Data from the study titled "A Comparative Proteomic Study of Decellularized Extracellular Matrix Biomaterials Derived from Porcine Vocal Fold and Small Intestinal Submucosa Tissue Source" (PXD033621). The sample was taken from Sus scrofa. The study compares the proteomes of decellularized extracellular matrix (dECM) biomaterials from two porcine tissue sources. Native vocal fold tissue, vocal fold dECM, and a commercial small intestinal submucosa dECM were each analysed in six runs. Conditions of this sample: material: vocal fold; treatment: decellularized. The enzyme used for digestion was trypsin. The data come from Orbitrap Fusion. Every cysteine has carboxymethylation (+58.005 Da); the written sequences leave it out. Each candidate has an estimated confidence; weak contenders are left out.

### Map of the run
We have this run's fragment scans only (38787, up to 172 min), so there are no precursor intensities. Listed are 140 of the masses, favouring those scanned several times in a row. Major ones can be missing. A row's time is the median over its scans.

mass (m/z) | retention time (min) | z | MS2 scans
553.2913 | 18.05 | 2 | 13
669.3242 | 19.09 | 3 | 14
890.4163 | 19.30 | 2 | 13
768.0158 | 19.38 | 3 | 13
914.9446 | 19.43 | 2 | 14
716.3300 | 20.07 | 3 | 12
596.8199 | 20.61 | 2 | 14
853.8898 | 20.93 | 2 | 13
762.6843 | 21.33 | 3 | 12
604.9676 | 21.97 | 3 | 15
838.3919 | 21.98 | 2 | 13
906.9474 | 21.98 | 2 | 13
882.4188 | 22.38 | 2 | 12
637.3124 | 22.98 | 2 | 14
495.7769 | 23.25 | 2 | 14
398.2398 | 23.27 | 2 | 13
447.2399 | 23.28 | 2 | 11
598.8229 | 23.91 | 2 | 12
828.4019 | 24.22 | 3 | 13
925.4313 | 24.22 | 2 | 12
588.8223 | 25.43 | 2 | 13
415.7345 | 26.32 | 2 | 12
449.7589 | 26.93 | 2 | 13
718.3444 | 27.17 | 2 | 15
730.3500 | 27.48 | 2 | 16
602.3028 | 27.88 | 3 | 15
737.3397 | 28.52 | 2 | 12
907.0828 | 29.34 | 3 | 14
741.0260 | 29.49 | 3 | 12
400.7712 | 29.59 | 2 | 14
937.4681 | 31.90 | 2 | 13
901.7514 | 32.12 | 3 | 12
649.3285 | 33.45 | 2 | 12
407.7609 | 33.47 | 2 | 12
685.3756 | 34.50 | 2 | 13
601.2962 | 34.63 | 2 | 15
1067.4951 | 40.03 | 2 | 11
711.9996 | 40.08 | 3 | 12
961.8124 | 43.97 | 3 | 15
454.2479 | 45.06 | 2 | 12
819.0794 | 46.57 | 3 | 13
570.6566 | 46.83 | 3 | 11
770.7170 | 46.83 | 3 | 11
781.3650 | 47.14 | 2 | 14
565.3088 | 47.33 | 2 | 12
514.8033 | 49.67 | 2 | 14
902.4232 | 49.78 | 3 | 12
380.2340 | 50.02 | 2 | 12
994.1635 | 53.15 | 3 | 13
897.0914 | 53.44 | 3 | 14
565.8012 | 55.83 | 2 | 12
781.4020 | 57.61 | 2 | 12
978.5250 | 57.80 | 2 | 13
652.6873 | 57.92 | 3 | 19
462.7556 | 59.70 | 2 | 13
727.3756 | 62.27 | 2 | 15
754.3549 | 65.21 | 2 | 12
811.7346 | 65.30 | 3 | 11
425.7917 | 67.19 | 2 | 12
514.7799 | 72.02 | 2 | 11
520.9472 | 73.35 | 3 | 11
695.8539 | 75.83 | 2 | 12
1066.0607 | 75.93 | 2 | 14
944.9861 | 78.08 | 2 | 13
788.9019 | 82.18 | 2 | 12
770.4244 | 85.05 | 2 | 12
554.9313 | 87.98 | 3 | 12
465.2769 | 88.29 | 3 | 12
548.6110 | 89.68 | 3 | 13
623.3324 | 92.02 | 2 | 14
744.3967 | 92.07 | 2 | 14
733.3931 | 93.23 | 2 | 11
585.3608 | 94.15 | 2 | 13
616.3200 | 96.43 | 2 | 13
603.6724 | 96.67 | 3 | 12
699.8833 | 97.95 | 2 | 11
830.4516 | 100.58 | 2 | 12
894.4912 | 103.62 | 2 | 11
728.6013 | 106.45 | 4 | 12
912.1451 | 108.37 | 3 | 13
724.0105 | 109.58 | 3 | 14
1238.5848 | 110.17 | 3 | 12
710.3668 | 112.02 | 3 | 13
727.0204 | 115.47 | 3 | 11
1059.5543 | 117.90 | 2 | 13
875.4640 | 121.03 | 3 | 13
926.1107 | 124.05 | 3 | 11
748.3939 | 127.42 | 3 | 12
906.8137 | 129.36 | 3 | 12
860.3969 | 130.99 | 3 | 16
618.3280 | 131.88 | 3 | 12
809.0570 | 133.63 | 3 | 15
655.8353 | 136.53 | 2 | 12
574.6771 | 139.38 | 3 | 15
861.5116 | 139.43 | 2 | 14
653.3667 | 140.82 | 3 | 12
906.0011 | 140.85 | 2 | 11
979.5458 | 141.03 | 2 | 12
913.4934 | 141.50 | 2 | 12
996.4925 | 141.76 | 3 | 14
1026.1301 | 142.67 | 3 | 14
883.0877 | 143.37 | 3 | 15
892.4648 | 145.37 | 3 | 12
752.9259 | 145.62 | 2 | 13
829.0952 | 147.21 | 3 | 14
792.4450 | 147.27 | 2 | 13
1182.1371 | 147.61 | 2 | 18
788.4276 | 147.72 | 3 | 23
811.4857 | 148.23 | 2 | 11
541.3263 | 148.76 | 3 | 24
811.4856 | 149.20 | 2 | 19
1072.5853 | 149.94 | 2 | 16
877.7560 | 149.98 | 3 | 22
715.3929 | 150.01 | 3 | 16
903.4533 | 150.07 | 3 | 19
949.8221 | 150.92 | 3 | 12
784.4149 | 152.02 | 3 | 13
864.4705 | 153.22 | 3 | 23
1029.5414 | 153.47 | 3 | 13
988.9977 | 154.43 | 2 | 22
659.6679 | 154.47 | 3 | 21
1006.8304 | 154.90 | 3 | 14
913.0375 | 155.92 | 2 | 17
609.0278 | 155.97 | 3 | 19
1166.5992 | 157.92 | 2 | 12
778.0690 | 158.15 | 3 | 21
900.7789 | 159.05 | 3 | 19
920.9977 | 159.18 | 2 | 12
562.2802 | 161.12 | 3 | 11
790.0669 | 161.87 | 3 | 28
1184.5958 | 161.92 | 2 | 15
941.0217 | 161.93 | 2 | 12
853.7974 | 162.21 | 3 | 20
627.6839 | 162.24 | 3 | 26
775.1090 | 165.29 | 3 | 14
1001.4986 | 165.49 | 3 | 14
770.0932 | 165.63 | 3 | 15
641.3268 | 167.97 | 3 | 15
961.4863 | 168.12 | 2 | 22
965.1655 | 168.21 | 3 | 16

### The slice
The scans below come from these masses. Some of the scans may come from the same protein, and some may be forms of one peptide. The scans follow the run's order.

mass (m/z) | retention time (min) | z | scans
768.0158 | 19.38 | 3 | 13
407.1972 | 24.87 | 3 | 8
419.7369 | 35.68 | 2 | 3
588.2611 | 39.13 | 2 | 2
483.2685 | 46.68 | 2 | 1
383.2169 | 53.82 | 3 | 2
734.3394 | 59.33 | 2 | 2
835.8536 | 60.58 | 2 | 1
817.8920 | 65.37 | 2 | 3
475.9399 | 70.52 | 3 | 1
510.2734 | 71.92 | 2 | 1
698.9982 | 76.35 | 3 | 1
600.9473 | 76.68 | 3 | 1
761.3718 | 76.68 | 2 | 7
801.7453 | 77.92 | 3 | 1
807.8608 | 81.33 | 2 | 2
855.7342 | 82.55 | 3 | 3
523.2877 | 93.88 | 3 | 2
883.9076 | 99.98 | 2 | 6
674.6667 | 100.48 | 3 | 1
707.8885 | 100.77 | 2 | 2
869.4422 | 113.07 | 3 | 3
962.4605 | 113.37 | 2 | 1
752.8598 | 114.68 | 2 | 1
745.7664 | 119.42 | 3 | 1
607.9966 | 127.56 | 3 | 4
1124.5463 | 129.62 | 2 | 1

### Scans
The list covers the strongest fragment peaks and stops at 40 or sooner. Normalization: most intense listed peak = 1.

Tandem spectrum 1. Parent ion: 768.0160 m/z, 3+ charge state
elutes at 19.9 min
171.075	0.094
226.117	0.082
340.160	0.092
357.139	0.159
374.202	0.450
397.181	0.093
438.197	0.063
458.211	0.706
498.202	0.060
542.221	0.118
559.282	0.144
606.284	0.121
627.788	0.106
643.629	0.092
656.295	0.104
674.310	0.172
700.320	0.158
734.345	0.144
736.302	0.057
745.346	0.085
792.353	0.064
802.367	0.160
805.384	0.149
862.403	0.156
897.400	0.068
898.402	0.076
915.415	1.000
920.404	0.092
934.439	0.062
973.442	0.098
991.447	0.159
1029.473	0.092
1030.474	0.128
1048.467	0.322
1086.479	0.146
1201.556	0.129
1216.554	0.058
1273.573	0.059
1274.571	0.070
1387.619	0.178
Matched peaks: none
What it could be: unidentified

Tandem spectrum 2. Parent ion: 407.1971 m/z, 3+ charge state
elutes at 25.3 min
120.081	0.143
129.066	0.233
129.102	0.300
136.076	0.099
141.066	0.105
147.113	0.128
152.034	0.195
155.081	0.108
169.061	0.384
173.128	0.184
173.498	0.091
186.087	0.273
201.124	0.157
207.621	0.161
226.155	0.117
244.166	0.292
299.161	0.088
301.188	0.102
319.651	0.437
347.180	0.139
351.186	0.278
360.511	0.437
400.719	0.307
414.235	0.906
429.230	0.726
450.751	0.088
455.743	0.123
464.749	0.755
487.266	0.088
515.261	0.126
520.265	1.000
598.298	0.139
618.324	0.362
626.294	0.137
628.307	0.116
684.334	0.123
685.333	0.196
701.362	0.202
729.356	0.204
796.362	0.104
Matched peaks: none
What it could be: not identified

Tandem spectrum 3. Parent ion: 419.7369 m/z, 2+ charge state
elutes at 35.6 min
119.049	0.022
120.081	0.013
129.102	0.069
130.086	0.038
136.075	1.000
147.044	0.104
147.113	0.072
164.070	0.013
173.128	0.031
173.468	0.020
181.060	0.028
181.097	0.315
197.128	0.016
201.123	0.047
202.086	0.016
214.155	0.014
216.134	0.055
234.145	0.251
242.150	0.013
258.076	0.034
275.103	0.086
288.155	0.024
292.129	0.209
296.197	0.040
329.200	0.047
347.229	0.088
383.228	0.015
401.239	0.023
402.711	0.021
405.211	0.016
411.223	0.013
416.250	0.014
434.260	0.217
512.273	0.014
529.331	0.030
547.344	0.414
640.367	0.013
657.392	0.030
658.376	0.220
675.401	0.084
Matched peaks: y1 +K (147.113), y2 +S (234.145), y3 +L (347.229), y4 +S (434.260), y5 +I (547.344), y6 +Q (675.401), b2 +YQ (292.129), b3 +I (405.211), y1-H2O (129.102), y1-NH3 (130.086), y2-H2O (216.134), y4-H2O (416.250), y5-H2O (529.331), y6-H2O (657.392), y6-NH3 (658.376), y6-H2O 2+ (329.200), b2-NH3 (275.103), parent-NH3 2+ (411.223), int IS-CO (173.128), int IS (201.123), int QI-CO (214.155), int QI (242.150), int SLS (288.155), int ISLS (401.239), immonium Y (136.075)
What it could be: {"YQISLSK": "near certain"}

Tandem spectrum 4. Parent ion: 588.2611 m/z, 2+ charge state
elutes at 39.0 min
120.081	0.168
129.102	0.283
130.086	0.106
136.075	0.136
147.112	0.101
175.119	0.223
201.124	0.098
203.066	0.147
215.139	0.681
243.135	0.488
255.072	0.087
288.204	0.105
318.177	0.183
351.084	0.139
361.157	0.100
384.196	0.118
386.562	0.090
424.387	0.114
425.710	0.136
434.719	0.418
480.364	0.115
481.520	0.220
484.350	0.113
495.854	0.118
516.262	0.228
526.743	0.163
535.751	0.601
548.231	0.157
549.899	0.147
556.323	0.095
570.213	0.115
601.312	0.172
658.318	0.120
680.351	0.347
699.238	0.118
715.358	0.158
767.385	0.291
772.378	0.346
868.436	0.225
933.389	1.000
Matched peaks: y1 +K (147.112), y3 +GN (318.177), y5 +PW (601.312), y7 +GG (715.358), y8 +G (772.378), y9 +C (933.389), b2 +LE (243.135), y1-H2O (129.102), y1-NH3 (130.086), a2 (215.139)
What it could be: {"LECGGGPWGNK": "near certain"}

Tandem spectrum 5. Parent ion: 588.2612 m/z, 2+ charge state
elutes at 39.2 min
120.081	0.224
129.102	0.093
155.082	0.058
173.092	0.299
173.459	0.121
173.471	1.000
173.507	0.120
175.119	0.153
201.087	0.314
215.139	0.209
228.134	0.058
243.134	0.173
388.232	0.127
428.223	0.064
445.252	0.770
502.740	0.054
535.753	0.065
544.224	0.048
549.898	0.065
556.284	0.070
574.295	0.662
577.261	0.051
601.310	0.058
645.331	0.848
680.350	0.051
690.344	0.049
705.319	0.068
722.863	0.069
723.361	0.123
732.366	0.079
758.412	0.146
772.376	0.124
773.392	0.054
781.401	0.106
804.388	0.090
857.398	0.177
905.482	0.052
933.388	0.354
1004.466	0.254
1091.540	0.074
Same precursor as scan 4 and at about the same time. Recurring here: scan 4's b2, y5, y8 and y9.
Matched peaks: y5 (601.310), y8 +GGG (772.376), y9 +C (933.388), b2 +LE (243.134), y1-H2O (129.102), a2 (215.139)
What it could be: {"LECGGGPWGNK": "very likely"}
Apparently also in the isolation window: AEVQDKGEFLAEGGGVR, 3+, precursor 587.96. Ions: y1 (175.119), b2 (201.087), y4 (388.232), y5 (445.252), y6 (574.295), y7 (645.331), y8 (758.412), b8 (857.398), y9 (905.482), b9 (1004.466)

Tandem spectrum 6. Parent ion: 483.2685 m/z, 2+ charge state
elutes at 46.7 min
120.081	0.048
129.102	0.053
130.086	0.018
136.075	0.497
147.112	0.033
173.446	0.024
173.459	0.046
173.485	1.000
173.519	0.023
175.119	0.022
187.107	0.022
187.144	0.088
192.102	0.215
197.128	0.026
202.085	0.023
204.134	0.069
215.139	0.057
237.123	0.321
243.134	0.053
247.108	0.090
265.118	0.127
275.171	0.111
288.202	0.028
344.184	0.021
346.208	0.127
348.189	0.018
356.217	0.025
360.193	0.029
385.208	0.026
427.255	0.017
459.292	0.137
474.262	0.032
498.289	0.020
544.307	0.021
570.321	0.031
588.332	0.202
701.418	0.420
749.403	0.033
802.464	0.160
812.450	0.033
Matched peaks: y1 +K (147.112), y2 +G (204.134), y3 +A (275.171), y4 +A (346.208), y5 +I (459.292), y6 +E (588.332), y7 +L (701.418), y8 +T (802.464), b2 +YT (265.118), y1-H2O (129.102), y1-NH3 (130.086), y2-NH3 (187.107), y6-H2O (570.321), b2-H2O (247.108), b3-H2O (360.193), a2 (237.123), parent-H2O 2+ (474.262), int TL-CO (187.144), int TL-H2O (197.128), int TL (215.139), int LE (243.134), int LEI (356.217), int EIAA (385.208), int LEIA (427.255), immonium Y (136.075)
What it could be: {"YTLEIAAGK": "near certain"}

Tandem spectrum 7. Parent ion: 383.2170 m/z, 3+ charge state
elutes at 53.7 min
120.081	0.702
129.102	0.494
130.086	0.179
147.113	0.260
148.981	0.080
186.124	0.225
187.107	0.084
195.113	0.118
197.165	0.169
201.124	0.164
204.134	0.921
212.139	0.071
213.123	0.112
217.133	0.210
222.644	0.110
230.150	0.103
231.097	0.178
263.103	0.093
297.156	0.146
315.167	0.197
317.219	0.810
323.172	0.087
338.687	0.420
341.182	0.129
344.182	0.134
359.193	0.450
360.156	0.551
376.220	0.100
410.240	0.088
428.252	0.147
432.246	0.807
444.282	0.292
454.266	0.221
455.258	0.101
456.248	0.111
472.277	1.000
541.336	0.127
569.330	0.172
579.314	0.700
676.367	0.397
Matched peaks: y1 +K (147.113), y2 +G (204.134), y3 +L (317.219), y4 +D (432.246), y5 +F (579.314), y6 +P (676.367), y6 2+ (338.687), b2 +KT (230.150), b3 +E (359.193), b4 +I (472.277), b5 +P (569.330), y1-H2O (129.102), y1-NH3 (130.086), y2-H2O (186.124), y2-NH3 (187.107), b2-H2O (212.139), b2-NH3 (213.123), b3-H2O (341.182), b4-H2O (454.266), a4 (444.282), a5 (541.336), int TE (231.097), int FD (263.103), int TEI (344.182), int PFD (360.156), immonium F (120.081)
What it could be: {"KTEIPFDLGK": "near certain"}

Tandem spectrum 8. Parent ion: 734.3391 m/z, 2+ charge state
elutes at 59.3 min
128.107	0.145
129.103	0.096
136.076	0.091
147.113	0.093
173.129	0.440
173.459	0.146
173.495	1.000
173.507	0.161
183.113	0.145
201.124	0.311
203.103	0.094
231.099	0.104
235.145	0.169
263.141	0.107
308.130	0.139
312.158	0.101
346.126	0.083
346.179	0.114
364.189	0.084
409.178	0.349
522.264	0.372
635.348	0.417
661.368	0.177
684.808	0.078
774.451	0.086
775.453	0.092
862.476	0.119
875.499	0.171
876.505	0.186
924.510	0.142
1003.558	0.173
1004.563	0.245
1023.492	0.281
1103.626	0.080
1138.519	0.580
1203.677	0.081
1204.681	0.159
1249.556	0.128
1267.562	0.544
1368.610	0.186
Matched peaks: y1 +K (147.113), y2 +C (308.130), y3 +T (409.178), y4 +L (522.264), y5 +L (635.348), y7 +QV (862.476), y8 +C (1023.492), y9 +D (1138.519), y10 +E (1267.562), y11 +T (1368.610), y11 2+ (684.808), b2 +VT (201.124), y1-H2O (129.103), y10-H2O (1249.556), b2-H2O (183.113), b3-H2O (312.158), a2 (173.129), int TE-CO (203.103), int TE (231.099), int TED (346.126)
What it could be: {"VTEDCQVLLTCK": "near certain"}
Apparently also in the isolation window: YVTVQTISGTGALR, 2+, precursor 733.40. Ions: b2 (263.141), b3 (364.189), y7 (661.368), y8 (774.451), y9 (875.499), y10 (1003.558), y12 (1203.677)

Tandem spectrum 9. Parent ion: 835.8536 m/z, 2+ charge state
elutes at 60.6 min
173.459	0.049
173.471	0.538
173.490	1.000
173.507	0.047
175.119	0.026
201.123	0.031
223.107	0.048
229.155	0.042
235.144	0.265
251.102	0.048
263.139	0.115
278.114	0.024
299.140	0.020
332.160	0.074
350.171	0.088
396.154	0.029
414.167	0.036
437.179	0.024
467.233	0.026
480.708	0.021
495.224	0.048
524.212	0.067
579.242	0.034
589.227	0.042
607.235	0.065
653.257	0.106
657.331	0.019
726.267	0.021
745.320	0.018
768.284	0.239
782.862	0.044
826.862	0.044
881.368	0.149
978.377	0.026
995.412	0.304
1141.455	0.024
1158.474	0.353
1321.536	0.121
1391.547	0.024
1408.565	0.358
Matched peaks: y1 +R (175.119), y3 +CT (437.179), y4 +S (524.212), y5 +E (653.257), y6 +D (768.284), y7 +L (881.368), y8 +N (995.412), y9 +Y (1158.474), y10 +Y (1321.536), y11 +S (1408.565), b2 +VY (263.139), b3 +S (350.171), y8-NH3 (978.377), y9-NH3 (1141.455), y11-NH3 (1391.547), b3-H2O (332.160), b4-H2O (495.224), a2 (235.144), int YS-CO (223.107), int YS (251.102), int YN (278.114), int YSY-H2O (396.154), int YSY (414.167)
What it could be: {"VYSYYNLDESCTR": "near certain"}

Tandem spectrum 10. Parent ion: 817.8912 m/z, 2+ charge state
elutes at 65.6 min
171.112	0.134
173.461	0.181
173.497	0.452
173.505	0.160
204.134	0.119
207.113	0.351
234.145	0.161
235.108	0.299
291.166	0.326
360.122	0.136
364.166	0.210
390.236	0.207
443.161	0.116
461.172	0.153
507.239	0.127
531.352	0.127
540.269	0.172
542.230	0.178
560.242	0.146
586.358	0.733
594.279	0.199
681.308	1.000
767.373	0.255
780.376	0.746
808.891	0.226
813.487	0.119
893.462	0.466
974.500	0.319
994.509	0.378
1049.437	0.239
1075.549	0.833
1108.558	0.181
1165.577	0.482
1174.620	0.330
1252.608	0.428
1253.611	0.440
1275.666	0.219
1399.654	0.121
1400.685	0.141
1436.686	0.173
Matched peaks: y2 +GK (204.134), y3 +S (291.166), y4 +V (390.236), y6 +PV (586.358), y8 +NI (813.487), y9 +C (974.500), y10 +T (1075.549), y11 +V (1174.620), y12 +T (1275.666), y13 +C (1436.686), y14 2+ +P (767.373), b3 +TPC (360.122), b4 +T (461.172), b5 +V (560.242), b9 (1049.437), b4-H2O (443.161), b5-H2O (542.230), a2 (171.112), parent-H2O 2+ (808.891)
What it could be: {"TPCTVTCNIPVVSGK": "near certain"}
Apparently also in the isolation window: FSFSGNTLVSSSADSK, 2+, precursor 817.39. Ions: y2 (234.145), b2 (235.108), y6 (594.279), y7 (681.308), y8 (780.376), y9 (893.462), y10 (994.509), y11 (1108.558), y12 (1165.577), y13 (1252.608)

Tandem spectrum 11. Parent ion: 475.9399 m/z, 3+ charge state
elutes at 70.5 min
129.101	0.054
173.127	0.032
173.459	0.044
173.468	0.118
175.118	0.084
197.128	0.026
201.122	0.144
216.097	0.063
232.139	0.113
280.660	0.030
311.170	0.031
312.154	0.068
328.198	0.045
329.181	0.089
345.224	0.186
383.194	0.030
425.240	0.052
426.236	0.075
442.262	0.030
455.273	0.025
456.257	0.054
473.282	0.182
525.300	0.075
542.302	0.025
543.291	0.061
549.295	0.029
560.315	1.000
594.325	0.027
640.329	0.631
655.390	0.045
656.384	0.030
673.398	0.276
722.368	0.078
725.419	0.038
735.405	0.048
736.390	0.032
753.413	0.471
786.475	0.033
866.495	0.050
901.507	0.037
Matched peaks: y1 +R (175.118), y2 +G (232.139), y3 +I (345.224), y4 +Q (473.282), y5 +S (560.315), y5 2+ (280.660), y6 +L (673.398), y7 +L (786.475), y8 +D (901.507), b3 +KEA (329.181), b4 +P (426.236), b5 +V (525.300), b6 +D (640.329), b7 +L (753.413), b8 +L (866.495), y3-NH3 (328.198), y4-H2O (455.273), y4-NH3 (456.257), y5-H2O (542.302), y5-NH3 (543.291), y6-H2O (655.390), b3-H2O (311.170), b3-NH3 (312.154), b7-H2O (735.405), b7-NH3 (736.390), b8-NH3 2+ (425.240), a7 (725.419), int LS-CO (173.127), int PV (197.128), int LS (201.122), int SQ (216.097), int APVD (383.194), int LLSQ (442.262)
What it could be: {"KEAPVDLLSQIGR": "near certain"}

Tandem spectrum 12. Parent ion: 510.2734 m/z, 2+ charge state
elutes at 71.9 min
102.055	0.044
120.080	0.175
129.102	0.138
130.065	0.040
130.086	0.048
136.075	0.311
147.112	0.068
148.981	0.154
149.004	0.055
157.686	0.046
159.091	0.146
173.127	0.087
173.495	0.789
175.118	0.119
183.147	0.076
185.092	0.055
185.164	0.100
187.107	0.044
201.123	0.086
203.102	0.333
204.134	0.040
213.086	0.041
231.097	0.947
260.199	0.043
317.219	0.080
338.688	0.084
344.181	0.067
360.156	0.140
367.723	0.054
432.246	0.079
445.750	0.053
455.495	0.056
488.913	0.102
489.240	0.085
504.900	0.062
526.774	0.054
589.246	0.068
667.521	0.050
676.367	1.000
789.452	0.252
Against scan 7, the neutral mass is about 128.10 Da lighter. Shared peaks include that scan's y1, y2, y3, y4, y6 and y6 2+. Moved by the same mass: that scan's b3 to 231.097 (b2 here), b4 to 344.181 (b3 here).
Matched peaks: y1 +K (147.112), y2 +G (204.134), y3 +L (317.219), y4 +D (432.246), y6 +PF (676.367), y6 2+ (338.688), y7 +I (789.452), b2 +TE (231.097), b3 +I (344.181), y1-H2O (129.102), y1-NH3 (130.086), y2-NH3 (187.107), b2-H2O (213.086), a2 (203.102), int PFD (360.156), immonium E (102.055), immonium F (120.080)
What it could be: {"TEIPFDLGK": "near certain"}

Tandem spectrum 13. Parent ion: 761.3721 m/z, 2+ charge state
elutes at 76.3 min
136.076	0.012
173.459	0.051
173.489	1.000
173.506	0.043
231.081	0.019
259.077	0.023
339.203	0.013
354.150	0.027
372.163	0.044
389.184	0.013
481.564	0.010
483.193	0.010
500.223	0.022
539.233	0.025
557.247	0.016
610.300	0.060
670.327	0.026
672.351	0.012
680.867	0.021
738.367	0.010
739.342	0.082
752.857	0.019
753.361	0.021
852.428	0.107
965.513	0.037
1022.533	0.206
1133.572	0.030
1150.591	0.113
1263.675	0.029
Matched peaks: y5 (610.300), y6 +E (739.342), y7 +I (852.428), y8 +L (965.513), y9 +G (1022.533), y10 +Q (1150.591), y11 +I (1263.675), y12 2+ +P (680.867), b2 +CP (259.077), b3 +I (372.163), b4 +Q (500.223), b5 +G (557.247), b6 +L (670.327), y10-NH3 (1133.572), y12-NH3 2+ (672.351), b3-H2O (354.150), b4-NH3 (483.193), b5-H2O (539.233), a2 (231.081), parent-NH3 2+ (752.857), int PIQ (339.203), immonium Y (136.076), parent-NH3 2+ M+1 (753.361)
What it could be: {"CPIQGLIEGQSYR": "near certain"}

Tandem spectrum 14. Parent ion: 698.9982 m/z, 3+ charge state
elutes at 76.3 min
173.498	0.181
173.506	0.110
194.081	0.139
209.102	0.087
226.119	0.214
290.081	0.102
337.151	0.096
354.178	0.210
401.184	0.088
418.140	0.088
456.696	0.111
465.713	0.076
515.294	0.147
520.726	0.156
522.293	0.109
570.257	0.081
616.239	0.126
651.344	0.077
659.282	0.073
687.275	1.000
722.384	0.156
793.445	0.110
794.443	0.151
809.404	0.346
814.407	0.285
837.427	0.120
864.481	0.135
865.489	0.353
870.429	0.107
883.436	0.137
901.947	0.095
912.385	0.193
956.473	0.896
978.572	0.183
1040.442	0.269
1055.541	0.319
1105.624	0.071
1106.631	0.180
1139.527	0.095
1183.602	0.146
Matched peaks: y4 (522.293), y7 +SAE (809.404), y8 +F (956.473), y9 +V (1055.541), y10 +Q (1183.602), b2 +AH (209.102), b5 +YED (616.239), b6 +A (687.275), b8 +PQ (912.385), b8 2+ (456.696), b9 +Q (1040.442), b9 2+ (520.726), b10 2+ +V (570.257), a6 (659.282), int PQ (226.119), int PQQ (354.178)
What it could be: {"AHYEDAPQQVFSAEFEVK": "near certain"}

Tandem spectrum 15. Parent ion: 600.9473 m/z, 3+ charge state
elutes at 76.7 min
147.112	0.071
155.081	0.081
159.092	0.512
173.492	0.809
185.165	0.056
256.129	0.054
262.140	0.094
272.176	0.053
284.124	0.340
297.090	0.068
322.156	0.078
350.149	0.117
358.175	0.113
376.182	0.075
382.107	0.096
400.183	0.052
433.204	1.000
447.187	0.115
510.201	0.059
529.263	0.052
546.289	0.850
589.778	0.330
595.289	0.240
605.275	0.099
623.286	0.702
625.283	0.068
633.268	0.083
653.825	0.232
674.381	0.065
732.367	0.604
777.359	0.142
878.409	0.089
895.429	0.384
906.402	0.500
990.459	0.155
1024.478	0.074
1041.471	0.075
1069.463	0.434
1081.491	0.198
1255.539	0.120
Matched peaks: y1 +K (147.112), y2 +D (262.140), y3 +N (376.182), y4 +G (433.204), y5 +L (546.289), y6 +W (732.367), y7 +Y (895.429), y8 +E (1024.478), y9 +G (1081.491), y10 2+ +P (589.778), b4 (510.201), b5 +I (623.286), b7 +PG (777.359), b8 +E (906.402), b9 +Y (1069.463), b10 +W (1255.539), y3-H2O (358.175), y5-NH3 (529.263), y7-NH3 (878.409), b5-H2O (605.275), a5 (595.289), a9 (1041.471), int PG (155.081), int PGE (284.124), int YW-CO (322.156), int YW (350.149), int YCG (382.107), int LGND (400.183), int PGEY (447.187), int PGEYW (633.268), immonium W (159.092)
What it could be: {"KYCGIPGEYWLGNDK": "near certain"}

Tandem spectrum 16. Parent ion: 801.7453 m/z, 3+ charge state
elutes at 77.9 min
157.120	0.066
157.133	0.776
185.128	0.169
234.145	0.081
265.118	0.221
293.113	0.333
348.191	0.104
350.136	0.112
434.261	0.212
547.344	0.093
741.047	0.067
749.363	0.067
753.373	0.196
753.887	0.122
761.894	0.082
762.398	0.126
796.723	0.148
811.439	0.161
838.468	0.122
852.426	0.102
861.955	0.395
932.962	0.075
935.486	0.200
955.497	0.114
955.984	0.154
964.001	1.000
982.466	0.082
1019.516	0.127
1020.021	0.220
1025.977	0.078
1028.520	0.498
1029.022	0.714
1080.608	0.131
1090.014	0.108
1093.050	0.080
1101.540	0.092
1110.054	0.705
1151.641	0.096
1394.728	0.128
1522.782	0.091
Against scan 3, this peptide measures about 1564.75 Da heavier. Recurring here: scan 3's y2, y4 and y5.
Matched peaks: y2 +SK (234.145), y4 +SL (434.261), y5 +I (547.344), y7 +YQ (838.468), y9 +NK (1080.608), y10 +A (1151.641), y12 +NE (1394.728), y13 +Q (1522.782), y13 2+ (761.894), y14 2+ +V (811.439), y15 2+ +T (861.955), y16 2+ +F (935.486), y17 2+ +G (964.001), y18 2+ +E (1028.520), y19 2+ +Y (1110.054), b2 +AI (185.128), b3 +Y (348.191), y17-NH3 2+ (955.497), y18-H2O 2+ (1019.516), y19-NH3 2+ (1101.540), a2 (157.133), int YE-CO (265.118), int YE (293.113), int YEG (350.136), y13 2+ M+1 (762.398), y18-H2O 2+ M+1 (1020.021), y18 2+ M+1 (1029.022)
What it could be: {"AIYEGFTVQNEANKYQISLSK": "near certain"}

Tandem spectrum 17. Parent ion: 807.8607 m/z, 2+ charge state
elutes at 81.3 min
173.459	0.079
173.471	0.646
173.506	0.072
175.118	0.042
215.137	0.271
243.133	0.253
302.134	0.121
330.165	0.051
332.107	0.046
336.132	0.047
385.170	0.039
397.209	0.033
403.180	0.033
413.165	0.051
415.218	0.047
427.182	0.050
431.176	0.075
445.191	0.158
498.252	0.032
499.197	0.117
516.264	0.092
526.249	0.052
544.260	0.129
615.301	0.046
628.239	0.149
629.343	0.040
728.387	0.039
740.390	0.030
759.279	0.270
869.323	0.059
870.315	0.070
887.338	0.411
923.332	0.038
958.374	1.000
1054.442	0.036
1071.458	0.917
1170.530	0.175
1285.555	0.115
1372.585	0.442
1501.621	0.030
Matched peaks: y1 +R (175.118), y2 +C (336.132), y3 +Y (499.197), y4 +E (628.239), y5 +M (759.279), y6 +Q (887.338), y7 +A (958.374), y8 +L (1071.458), y9 +V (1170.530), y10 +D (1285.555), y11 +S (1372.585), y12 +E (1501.621), b2 +LE (243.133), b3 +S (330.165), b4 +D (445.191), b5 +V (544.260), b7 +LA (728.387), y6-H2O (869.323), y6-NH3 (870.315), y8-NH3 (1054.442), b4-H2O (427.182), b5-H2O (526.249), a2 (215.137), a5 (516.264), int SDV (302.134), int ESD (332.107), int SDVL (415.218), int ESDV (431.176)
What it could be: {"LESDVLAQMEYCR": "near certain"}

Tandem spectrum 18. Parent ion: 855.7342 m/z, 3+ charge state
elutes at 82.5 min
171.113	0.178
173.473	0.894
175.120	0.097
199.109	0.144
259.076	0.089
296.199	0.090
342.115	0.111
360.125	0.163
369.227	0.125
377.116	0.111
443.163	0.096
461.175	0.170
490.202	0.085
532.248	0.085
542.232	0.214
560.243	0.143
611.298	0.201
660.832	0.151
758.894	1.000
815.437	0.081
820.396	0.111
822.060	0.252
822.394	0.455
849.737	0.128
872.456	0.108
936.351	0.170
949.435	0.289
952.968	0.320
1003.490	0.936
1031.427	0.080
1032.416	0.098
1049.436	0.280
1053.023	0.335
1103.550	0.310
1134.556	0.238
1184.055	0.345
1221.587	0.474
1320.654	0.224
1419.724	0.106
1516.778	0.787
Relative to scan 10, this peptide measures about 930.41 Da heavier. Recurring here: scan 10's b3, b4, b5 and b9. Moved by the same mass: that scan's y2 to 1134.556 (y9 here), y3 to 1221.587 (y10 here), y4 to 1320.654 (y11 here), y6 to 1516.778 (y13 here).
Matched peaks: y1 +R (175.120), y6 (820.396), y7 +E (949.435), y9 +GK (1134.556), y10 +S (1221.587), y10 2+ (611.298), y11 +V (1320.654), y11 2+ (660.832), y12 +V (1419.724), y13 +P (1516.778), y13 2+ (758.894), y14 2+ +I (815.437), y15 2+ +N (872.456), y16 2+ +C (952.968), y17 2+ +T (1003.490), y18 2+ +V (1053.023), y19 2+ +T (1103.550), y20 2+ +C (1184.055), y21 3+ +P (822.060), b2 +TP (199.109), b3 +C (360.125), b4 +T (461.175), b5 +V (560.243), b8 +TCN (936.351), b9 +I (1049.436), b3-H2O (342.115), b4-H2O (443.163), b5-H2O (542.232), b9-H2O (1031.427), b9-NH3 (1032.416), a2 (171.113), a5 (532.248), parent-H2O 3+ (849.737), int PC (259.076), int PVV (296.199), int TCN (377.116), int TCNI (490.202), y21 3+ M+1 (822.394)
What it could be: {"TPCTVTCNIPVVSGKECEEIIR": "near certain"}

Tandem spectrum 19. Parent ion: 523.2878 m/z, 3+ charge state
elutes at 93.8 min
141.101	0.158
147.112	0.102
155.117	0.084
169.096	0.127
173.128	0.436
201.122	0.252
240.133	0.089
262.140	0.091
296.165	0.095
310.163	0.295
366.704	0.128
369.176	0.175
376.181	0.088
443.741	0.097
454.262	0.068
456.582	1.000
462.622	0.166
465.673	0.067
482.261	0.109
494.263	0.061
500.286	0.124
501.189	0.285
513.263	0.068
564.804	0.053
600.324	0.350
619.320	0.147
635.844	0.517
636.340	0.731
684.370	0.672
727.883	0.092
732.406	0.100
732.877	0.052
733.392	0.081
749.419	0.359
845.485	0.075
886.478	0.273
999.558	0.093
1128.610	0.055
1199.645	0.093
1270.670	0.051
Matched peaks: y1 +K (147.112), y2 +D (262.140), y3 +N (376.181), y5 +IF (636.340), y6 +L (749.419), y7 +H (886.478), y7 2+ (443.741), y8 +L (999.558), y8 2+ (500.286), y9 +E (1128.610), y9 2+ (564.804), y10 +A (1199.645), y10 2+ (600.324), y11 +A (1270.670), y11 2+ (635.844), y12 2+ +P (684.370), y12 3+ (456.582), y13 2+ +S (727.883), b2 +LS (201.122), y5-NH3 (619.320), y5-NH3 2+ (310.163), y6-NH3 (732.406), y6-NH3 2+ (366.704), a2 (173.128), int PA-CO (141.101), int PA (169.096), int PAA (240.133), int PAAE (369.176), int PAAEL (482.261)
What it could be: {"LSPAAELHLIFNDK": "near certain"}

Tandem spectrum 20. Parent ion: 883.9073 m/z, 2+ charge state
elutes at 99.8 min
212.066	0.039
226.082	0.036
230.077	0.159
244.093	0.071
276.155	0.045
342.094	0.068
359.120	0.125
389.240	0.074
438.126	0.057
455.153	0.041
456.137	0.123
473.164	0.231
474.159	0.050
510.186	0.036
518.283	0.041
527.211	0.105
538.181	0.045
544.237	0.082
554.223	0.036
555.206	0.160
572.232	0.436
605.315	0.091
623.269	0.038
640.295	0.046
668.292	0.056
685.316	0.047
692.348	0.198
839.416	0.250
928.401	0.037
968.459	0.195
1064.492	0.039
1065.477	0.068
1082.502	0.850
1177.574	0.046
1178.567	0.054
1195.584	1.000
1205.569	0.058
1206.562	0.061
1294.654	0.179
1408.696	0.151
Matched peaks: y2 +EK (276.155), y3 +L (389.240), y4 +E (518.283), y5 +S (605.315), y6 +S (692.348), y7 +F (839.416), y8 +E (968.459), y9 +N (1082.502), y10 +I (1195.584), y11 +V (1294.654), y12 +N (1408.696), b2 +DN (230.077), b3 +E (359.120), b4 +N (473.164), b5 +V (572.232), b6 +I (685.316), b8 +NE (928.401), y9-H2O (1064.492), y9-NH3 (1065.477), y10-H2O (1177.574), y10-NH3 (1178.567), b2-H2O (212.066), b3-NH3 (342.094), b4-H2O (455.153), b4-NH3 (456.137), b5-H2O (554.223), b5-NH3 (555.206), b6-NH3 (668.292), a5 (544.237), int NE-H2O (226.082), int NE (244.093)
What it could be: {"DNENVINEFSSELEK": "near certain"}

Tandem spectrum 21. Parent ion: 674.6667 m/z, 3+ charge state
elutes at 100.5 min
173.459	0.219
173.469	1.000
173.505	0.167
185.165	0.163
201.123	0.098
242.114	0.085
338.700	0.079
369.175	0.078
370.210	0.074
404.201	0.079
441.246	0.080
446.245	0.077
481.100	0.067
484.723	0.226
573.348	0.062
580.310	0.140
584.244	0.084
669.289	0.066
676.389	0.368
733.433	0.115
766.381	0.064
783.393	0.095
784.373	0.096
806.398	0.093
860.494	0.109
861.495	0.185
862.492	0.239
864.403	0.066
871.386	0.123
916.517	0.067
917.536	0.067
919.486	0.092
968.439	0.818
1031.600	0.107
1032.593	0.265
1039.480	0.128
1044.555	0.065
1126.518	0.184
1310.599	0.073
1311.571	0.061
Matched peaks: y4 (584.244), y7 +SSL (871.386), y8 +P (968.439), y8 2+ (484.723), y9 +A (1039.480), y10 +S (1126.518), b4 (370.210), b5 +A (441.246), b9 (783.393), b7-NH3 (580.310), b9-NH3 (766.381)
What it could be: {"AANLAGVGELSAPSSLFECK": "very likely"}

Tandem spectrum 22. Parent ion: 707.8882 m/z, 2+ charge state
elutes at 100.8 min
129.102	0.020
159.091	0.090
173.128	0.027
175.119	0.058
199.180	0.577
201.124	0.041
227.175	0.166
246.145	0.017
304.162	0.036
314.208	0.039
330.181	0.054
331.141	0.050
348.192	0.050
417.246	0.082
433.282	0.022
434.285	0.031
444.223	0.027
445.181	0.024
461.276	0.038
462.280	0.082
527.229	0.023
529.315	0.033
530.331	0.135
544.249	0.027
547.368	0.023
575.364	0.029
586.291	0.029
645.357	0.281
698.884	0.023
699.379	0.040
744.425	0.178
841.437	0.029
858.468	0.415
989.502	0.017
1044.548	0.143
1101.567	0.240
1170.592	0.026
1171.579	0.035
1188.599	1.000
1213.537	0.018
Matched peaks: y1 +R (175.119), y2 +E (304.162), y3 +L (417.246), y4 +I (530.331), y5 +D (645.357), y6 +V (744.425), y7 +N (858.468), y8 +W (1044.548), y9 +G (1101.567), y10 +S (1188.599), b2 +LI (227.175), b3 +S (314.208), y7-NH3 (841.437), y10-H2O (1170.592), y10-NH3 (1171.579), y10-NH3 2+ (586.291), a2 (199.180), parent-H2O 2+ (698.884), parent-NH3 2+ (699.379), int IS-CO (173.128), int IS (201.124), int SGW (331.141), int ISGW (444.223), int SGWN (445.181), immonium W (159.091)
What it could be: {"LISGWNVDILER": "near certain"}

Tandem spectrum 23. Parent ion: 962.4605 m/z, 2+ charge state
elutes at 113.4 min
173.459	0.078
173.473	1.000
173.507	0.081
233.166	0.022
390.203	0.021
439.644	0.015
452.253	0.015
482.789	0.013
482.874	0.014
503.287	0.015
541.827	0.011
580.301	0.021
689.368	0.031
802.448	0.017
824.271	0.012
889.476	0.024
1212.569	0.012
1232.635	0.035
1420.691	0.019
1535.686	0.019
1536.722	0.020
Matched peaks: y3 +NEK (390.203), y4 +I (503.287), y5 +W (689.368), y6 +L (802.448), y7 +S (889.476), y11 (1420.691), y12 +D (1535.686), a2 (233.166)
What it could be: {"FLQDCQELSLWINEK": "very likely"}

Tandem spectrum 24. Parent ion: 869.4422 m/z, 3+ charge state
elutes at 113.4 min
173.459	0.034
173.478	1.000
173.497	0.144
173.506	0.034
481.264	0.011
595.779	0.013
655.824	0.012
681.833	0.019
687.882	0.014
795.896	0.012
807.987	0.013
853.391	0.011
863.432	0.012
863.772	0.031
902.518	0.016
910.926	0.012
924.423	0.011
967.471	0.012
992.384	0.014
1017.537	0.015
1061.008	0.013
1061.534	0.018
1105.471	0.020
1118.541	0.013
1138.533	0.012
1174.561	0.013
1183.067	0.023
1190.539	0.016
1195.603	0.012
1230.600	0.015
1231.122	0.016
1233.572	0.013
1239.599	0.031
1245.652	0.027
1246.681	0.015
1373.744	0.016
Matched peaks: none
What it could be: no confident match

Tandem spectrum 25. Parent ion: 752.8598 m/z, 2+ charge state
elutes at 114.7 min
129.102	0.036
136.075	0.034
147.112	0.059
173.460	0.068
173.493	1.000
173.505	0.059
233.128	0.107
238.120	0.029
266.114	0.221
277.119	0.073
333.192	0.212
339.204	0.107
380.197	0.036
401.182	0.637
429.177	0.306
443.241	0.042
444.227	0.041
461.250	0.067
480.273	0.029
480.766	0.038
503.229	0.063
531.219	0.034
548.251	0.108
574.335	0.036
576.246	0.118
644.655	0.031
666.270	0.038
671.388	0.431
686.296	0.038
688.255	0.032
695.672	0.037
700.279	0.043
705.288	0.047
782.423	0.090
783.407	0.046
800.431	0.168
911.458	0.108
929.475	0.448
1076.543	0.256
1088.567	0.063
Matched peaks: y1 +K (147.112), y2 +W (333.192), y3 +Q (461.250), y4 +L (574.335), y5 +P (671.388), y6 +E (800.431), y7 +E (929.475), y8 +F (1076.543), b3 +(-17.03)-QGP (266.114), b4 +Y (429.177), b5 +F (576.246), b6 +E (705.288), y1-H2O (129.102), y3-H2O (443.241), y3-NH3 (444.227), y6-H2O (782.423), y6-NH3 (783.407), y7-H2O (911.458), b6-NH3 (688.255), a3 (238.120), a4 (401.182), a5 (548.251), int FE (277.119), int PLQ (339.204), immonium Y (136.075)
What it could be: {"(-17.03)-QGPYFEEPLQWK": "near certain"}

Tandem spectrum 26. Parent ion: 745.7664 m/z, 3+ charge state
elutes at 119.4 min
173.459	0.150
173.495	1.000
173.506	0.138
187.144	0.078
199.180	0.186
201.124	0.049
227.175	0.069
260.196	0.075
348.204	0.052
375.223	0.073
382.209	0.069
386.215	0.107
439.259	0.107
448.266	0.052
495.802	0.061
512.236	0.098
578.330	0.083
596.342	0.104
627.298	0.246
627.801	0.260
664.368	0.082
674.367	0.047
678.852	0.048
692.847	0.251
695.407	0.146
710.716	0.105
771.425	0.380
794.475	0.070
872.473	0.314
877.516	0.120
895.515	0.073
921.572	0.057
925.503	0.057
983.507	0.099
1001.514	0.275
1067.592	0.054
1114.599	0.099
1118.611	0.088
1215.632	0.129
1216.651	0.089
Matched peaks: y2 +IK (260.196), y3 +D (375.223), y6 +EGI (674.367), y7 +P (771.425), y7 2+ (386.215), y8 +T (872.473), y9 +E (1001.514), y10 +I (1114.599), y11 +T (1215.632), b2 +LL (227.175), b9 (921.572), y9-H2O (983.507), a2 (199.180), int PVGQ (382.209), int PEGID (512.236), int PVGQTI (596.342)
What it could be: {"LLPVGQTIVVTIETPEGIDIK": "near certain"}

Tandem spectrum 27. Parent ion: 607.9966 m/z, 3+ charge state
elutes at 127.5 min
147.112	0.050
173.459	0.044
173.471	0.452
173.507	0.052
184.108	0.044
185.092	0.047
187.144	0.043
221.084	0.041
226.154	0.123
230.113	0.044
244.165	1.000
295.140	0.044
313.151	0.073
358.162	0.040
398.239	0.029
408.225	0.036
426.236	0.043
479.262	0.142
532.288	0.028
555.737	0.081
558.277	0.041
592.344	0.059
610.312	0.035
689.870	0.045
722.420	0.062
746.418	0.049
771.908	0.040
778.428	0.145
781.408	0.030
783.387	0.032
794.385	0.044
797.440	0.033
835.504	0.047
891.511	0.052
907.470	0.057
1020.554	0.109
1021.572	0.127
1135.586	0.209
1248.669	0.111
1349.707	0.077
Matched peaks: y1 +K (147.112), y2 +P (244.165), y6 (722.420), y7 +L (835.504), y8 +W (1021.572), y11 2+ +DEI (689.870), y12 2+ +L (746.418), b3 +AGT (230.113), y2-H2O (226.154), b4-H2O (313.151), b5-H2O (426.236), b8-H2O (783.387), b11-H2O 2+ (610.312), int LDE (358.162), int HILD (479.262)
What it could be: {"AGTTLDEIWLHILDPK": "near certain"}

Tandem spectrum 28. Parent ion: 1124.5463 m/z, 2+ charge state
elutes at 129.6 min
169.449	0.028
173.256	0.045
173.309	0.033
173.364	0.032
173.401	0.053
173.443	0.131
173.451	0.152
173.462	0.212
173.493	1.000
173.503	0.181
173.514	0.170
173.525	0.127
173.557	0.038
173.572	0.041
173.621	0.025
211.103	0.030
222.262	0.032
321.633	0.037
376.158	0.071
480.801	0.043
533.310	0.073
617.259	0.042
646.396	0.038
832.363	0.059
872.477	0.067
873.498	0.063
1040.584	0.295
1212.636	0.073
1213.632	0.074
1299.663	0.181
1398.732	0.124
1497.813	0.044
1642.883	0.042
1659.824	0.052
Matched peaks: y4 (533.310), y5 +I (646.396), y9 (1040.584), y11 +GD (1212.636), y12 +S (1299.663), y13 +V (1398.732), y14 +V (1497.813), b3 +TLC (376.158), b7-H2O (832.363), y11 M+1 (1213.632)
What it could be: {"TLCLTCVVSGDPAPEISWLK": "very likely"}

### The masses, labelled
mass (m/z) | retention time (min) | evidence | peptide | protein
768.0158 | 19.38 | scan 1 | not assigned | -
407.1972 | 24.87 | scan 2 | not assigned | -
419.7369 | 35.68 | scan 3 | YQISLSK | Fibrinogen beta chain (A0A480TMT6)
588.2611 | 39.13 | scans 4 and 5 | LECGGGPWGNK | Aldehyde dehydrogenase 1A1 (A0A8D1TNV3)
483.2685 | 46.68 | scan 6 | YTLEIAAGK | MYOM3
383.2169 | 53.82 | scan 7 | KTEIPFDLGK | MYOM3
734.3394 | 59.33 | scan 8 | VTEDCQVLLTCK | MYOM3
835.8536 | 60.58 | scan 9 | VYSYYNLDESCTR | C3
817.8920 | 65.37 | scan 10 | TPCTVTCNIPVVSGK | Fibrinogen beta chain (A0A480TMT6)
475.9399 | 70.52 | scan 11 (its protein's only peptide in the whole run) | KEAPVDLLSQIGR | TMEM109 (rests on one peptide)
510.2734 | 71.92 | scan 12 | TEIPFDLGK | MYOM3
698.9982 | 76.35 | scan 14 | AHYEDAPQQVFSAEFEVK | C3
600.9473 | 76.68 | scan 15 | KYCGIPGEYWLGNDK | Fibrinogen beta chain (A0A480TMT6)
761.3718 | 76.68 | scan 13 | CPIQGLIEGQSYR | MYOM3
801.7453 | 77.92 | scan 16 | AIYEGFTVQNEANKYQISLSK | Fibrinogen beta chain (A0A480TMT6)
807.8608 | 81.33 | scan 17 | LESDVLAQMEYCR | Fibrinogen beta chain (A0A480TMT6)
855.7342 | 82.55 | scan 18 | TPCTVTCNIPVVSGKECEEIIR | Fibrinogen beta chain (A0A480TMT6)
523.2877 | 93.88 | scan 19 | LSPAAELHLIFNDK | MYOM3
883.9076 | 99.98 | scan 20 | DNENVINEFSSELEK | Fibrinogen beta chain (A0A480TMT6)
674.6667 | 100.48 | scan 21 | AANLAGVGELSAPSSLFECK | MYOM3
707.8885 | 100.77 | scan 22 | LISGWNVDILER | MYOM3
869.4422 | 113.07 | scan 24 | not assigned | -
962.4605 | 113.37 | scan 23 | FLQDCQELSLWINEK | Spectrin beta chain (A0A480YNX2)
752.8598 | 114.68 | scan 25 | (-17.03)-QGPYFEEPLQWK | MYOM3
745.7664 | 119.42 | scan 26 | LLPVGQTIVVTIETPEGIDIK | C3
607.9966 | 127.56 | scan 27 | AGTTLDEIWLHILDPK | MYOM3
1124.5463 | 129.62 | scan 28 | TLCLTCVVSGDPAPEISWLK | MYOM3

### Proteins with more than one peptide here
- Scans 3, 10, 15, 16, 17, 18 and 20: 7 peptides of Fibrinogen beta chain (A0A480TMT6). These scans cover residues 168-182, 216-250, 318-332 and 358-378 of its 495 residues.
- Scans 6, 7, 8, 12, 13, 19, 21, 22, 25, 27 and 28: 11 peptides of Myomesin-3 (MYOM3, A0A287BKL4). These scans cover residues 433-445, 477-486, 778-797, 1010-1021, 1033-1046, 1120-1143, 1271-1286, 1293-1301 and 1353-1372 of its 1438 residues.
- Scans 9, 14 and 26: 3 peptides of Complement C3 (C3, P01025). These scans cover residues 155-175, 207-224 and 1477-1489 of its 1661 residues.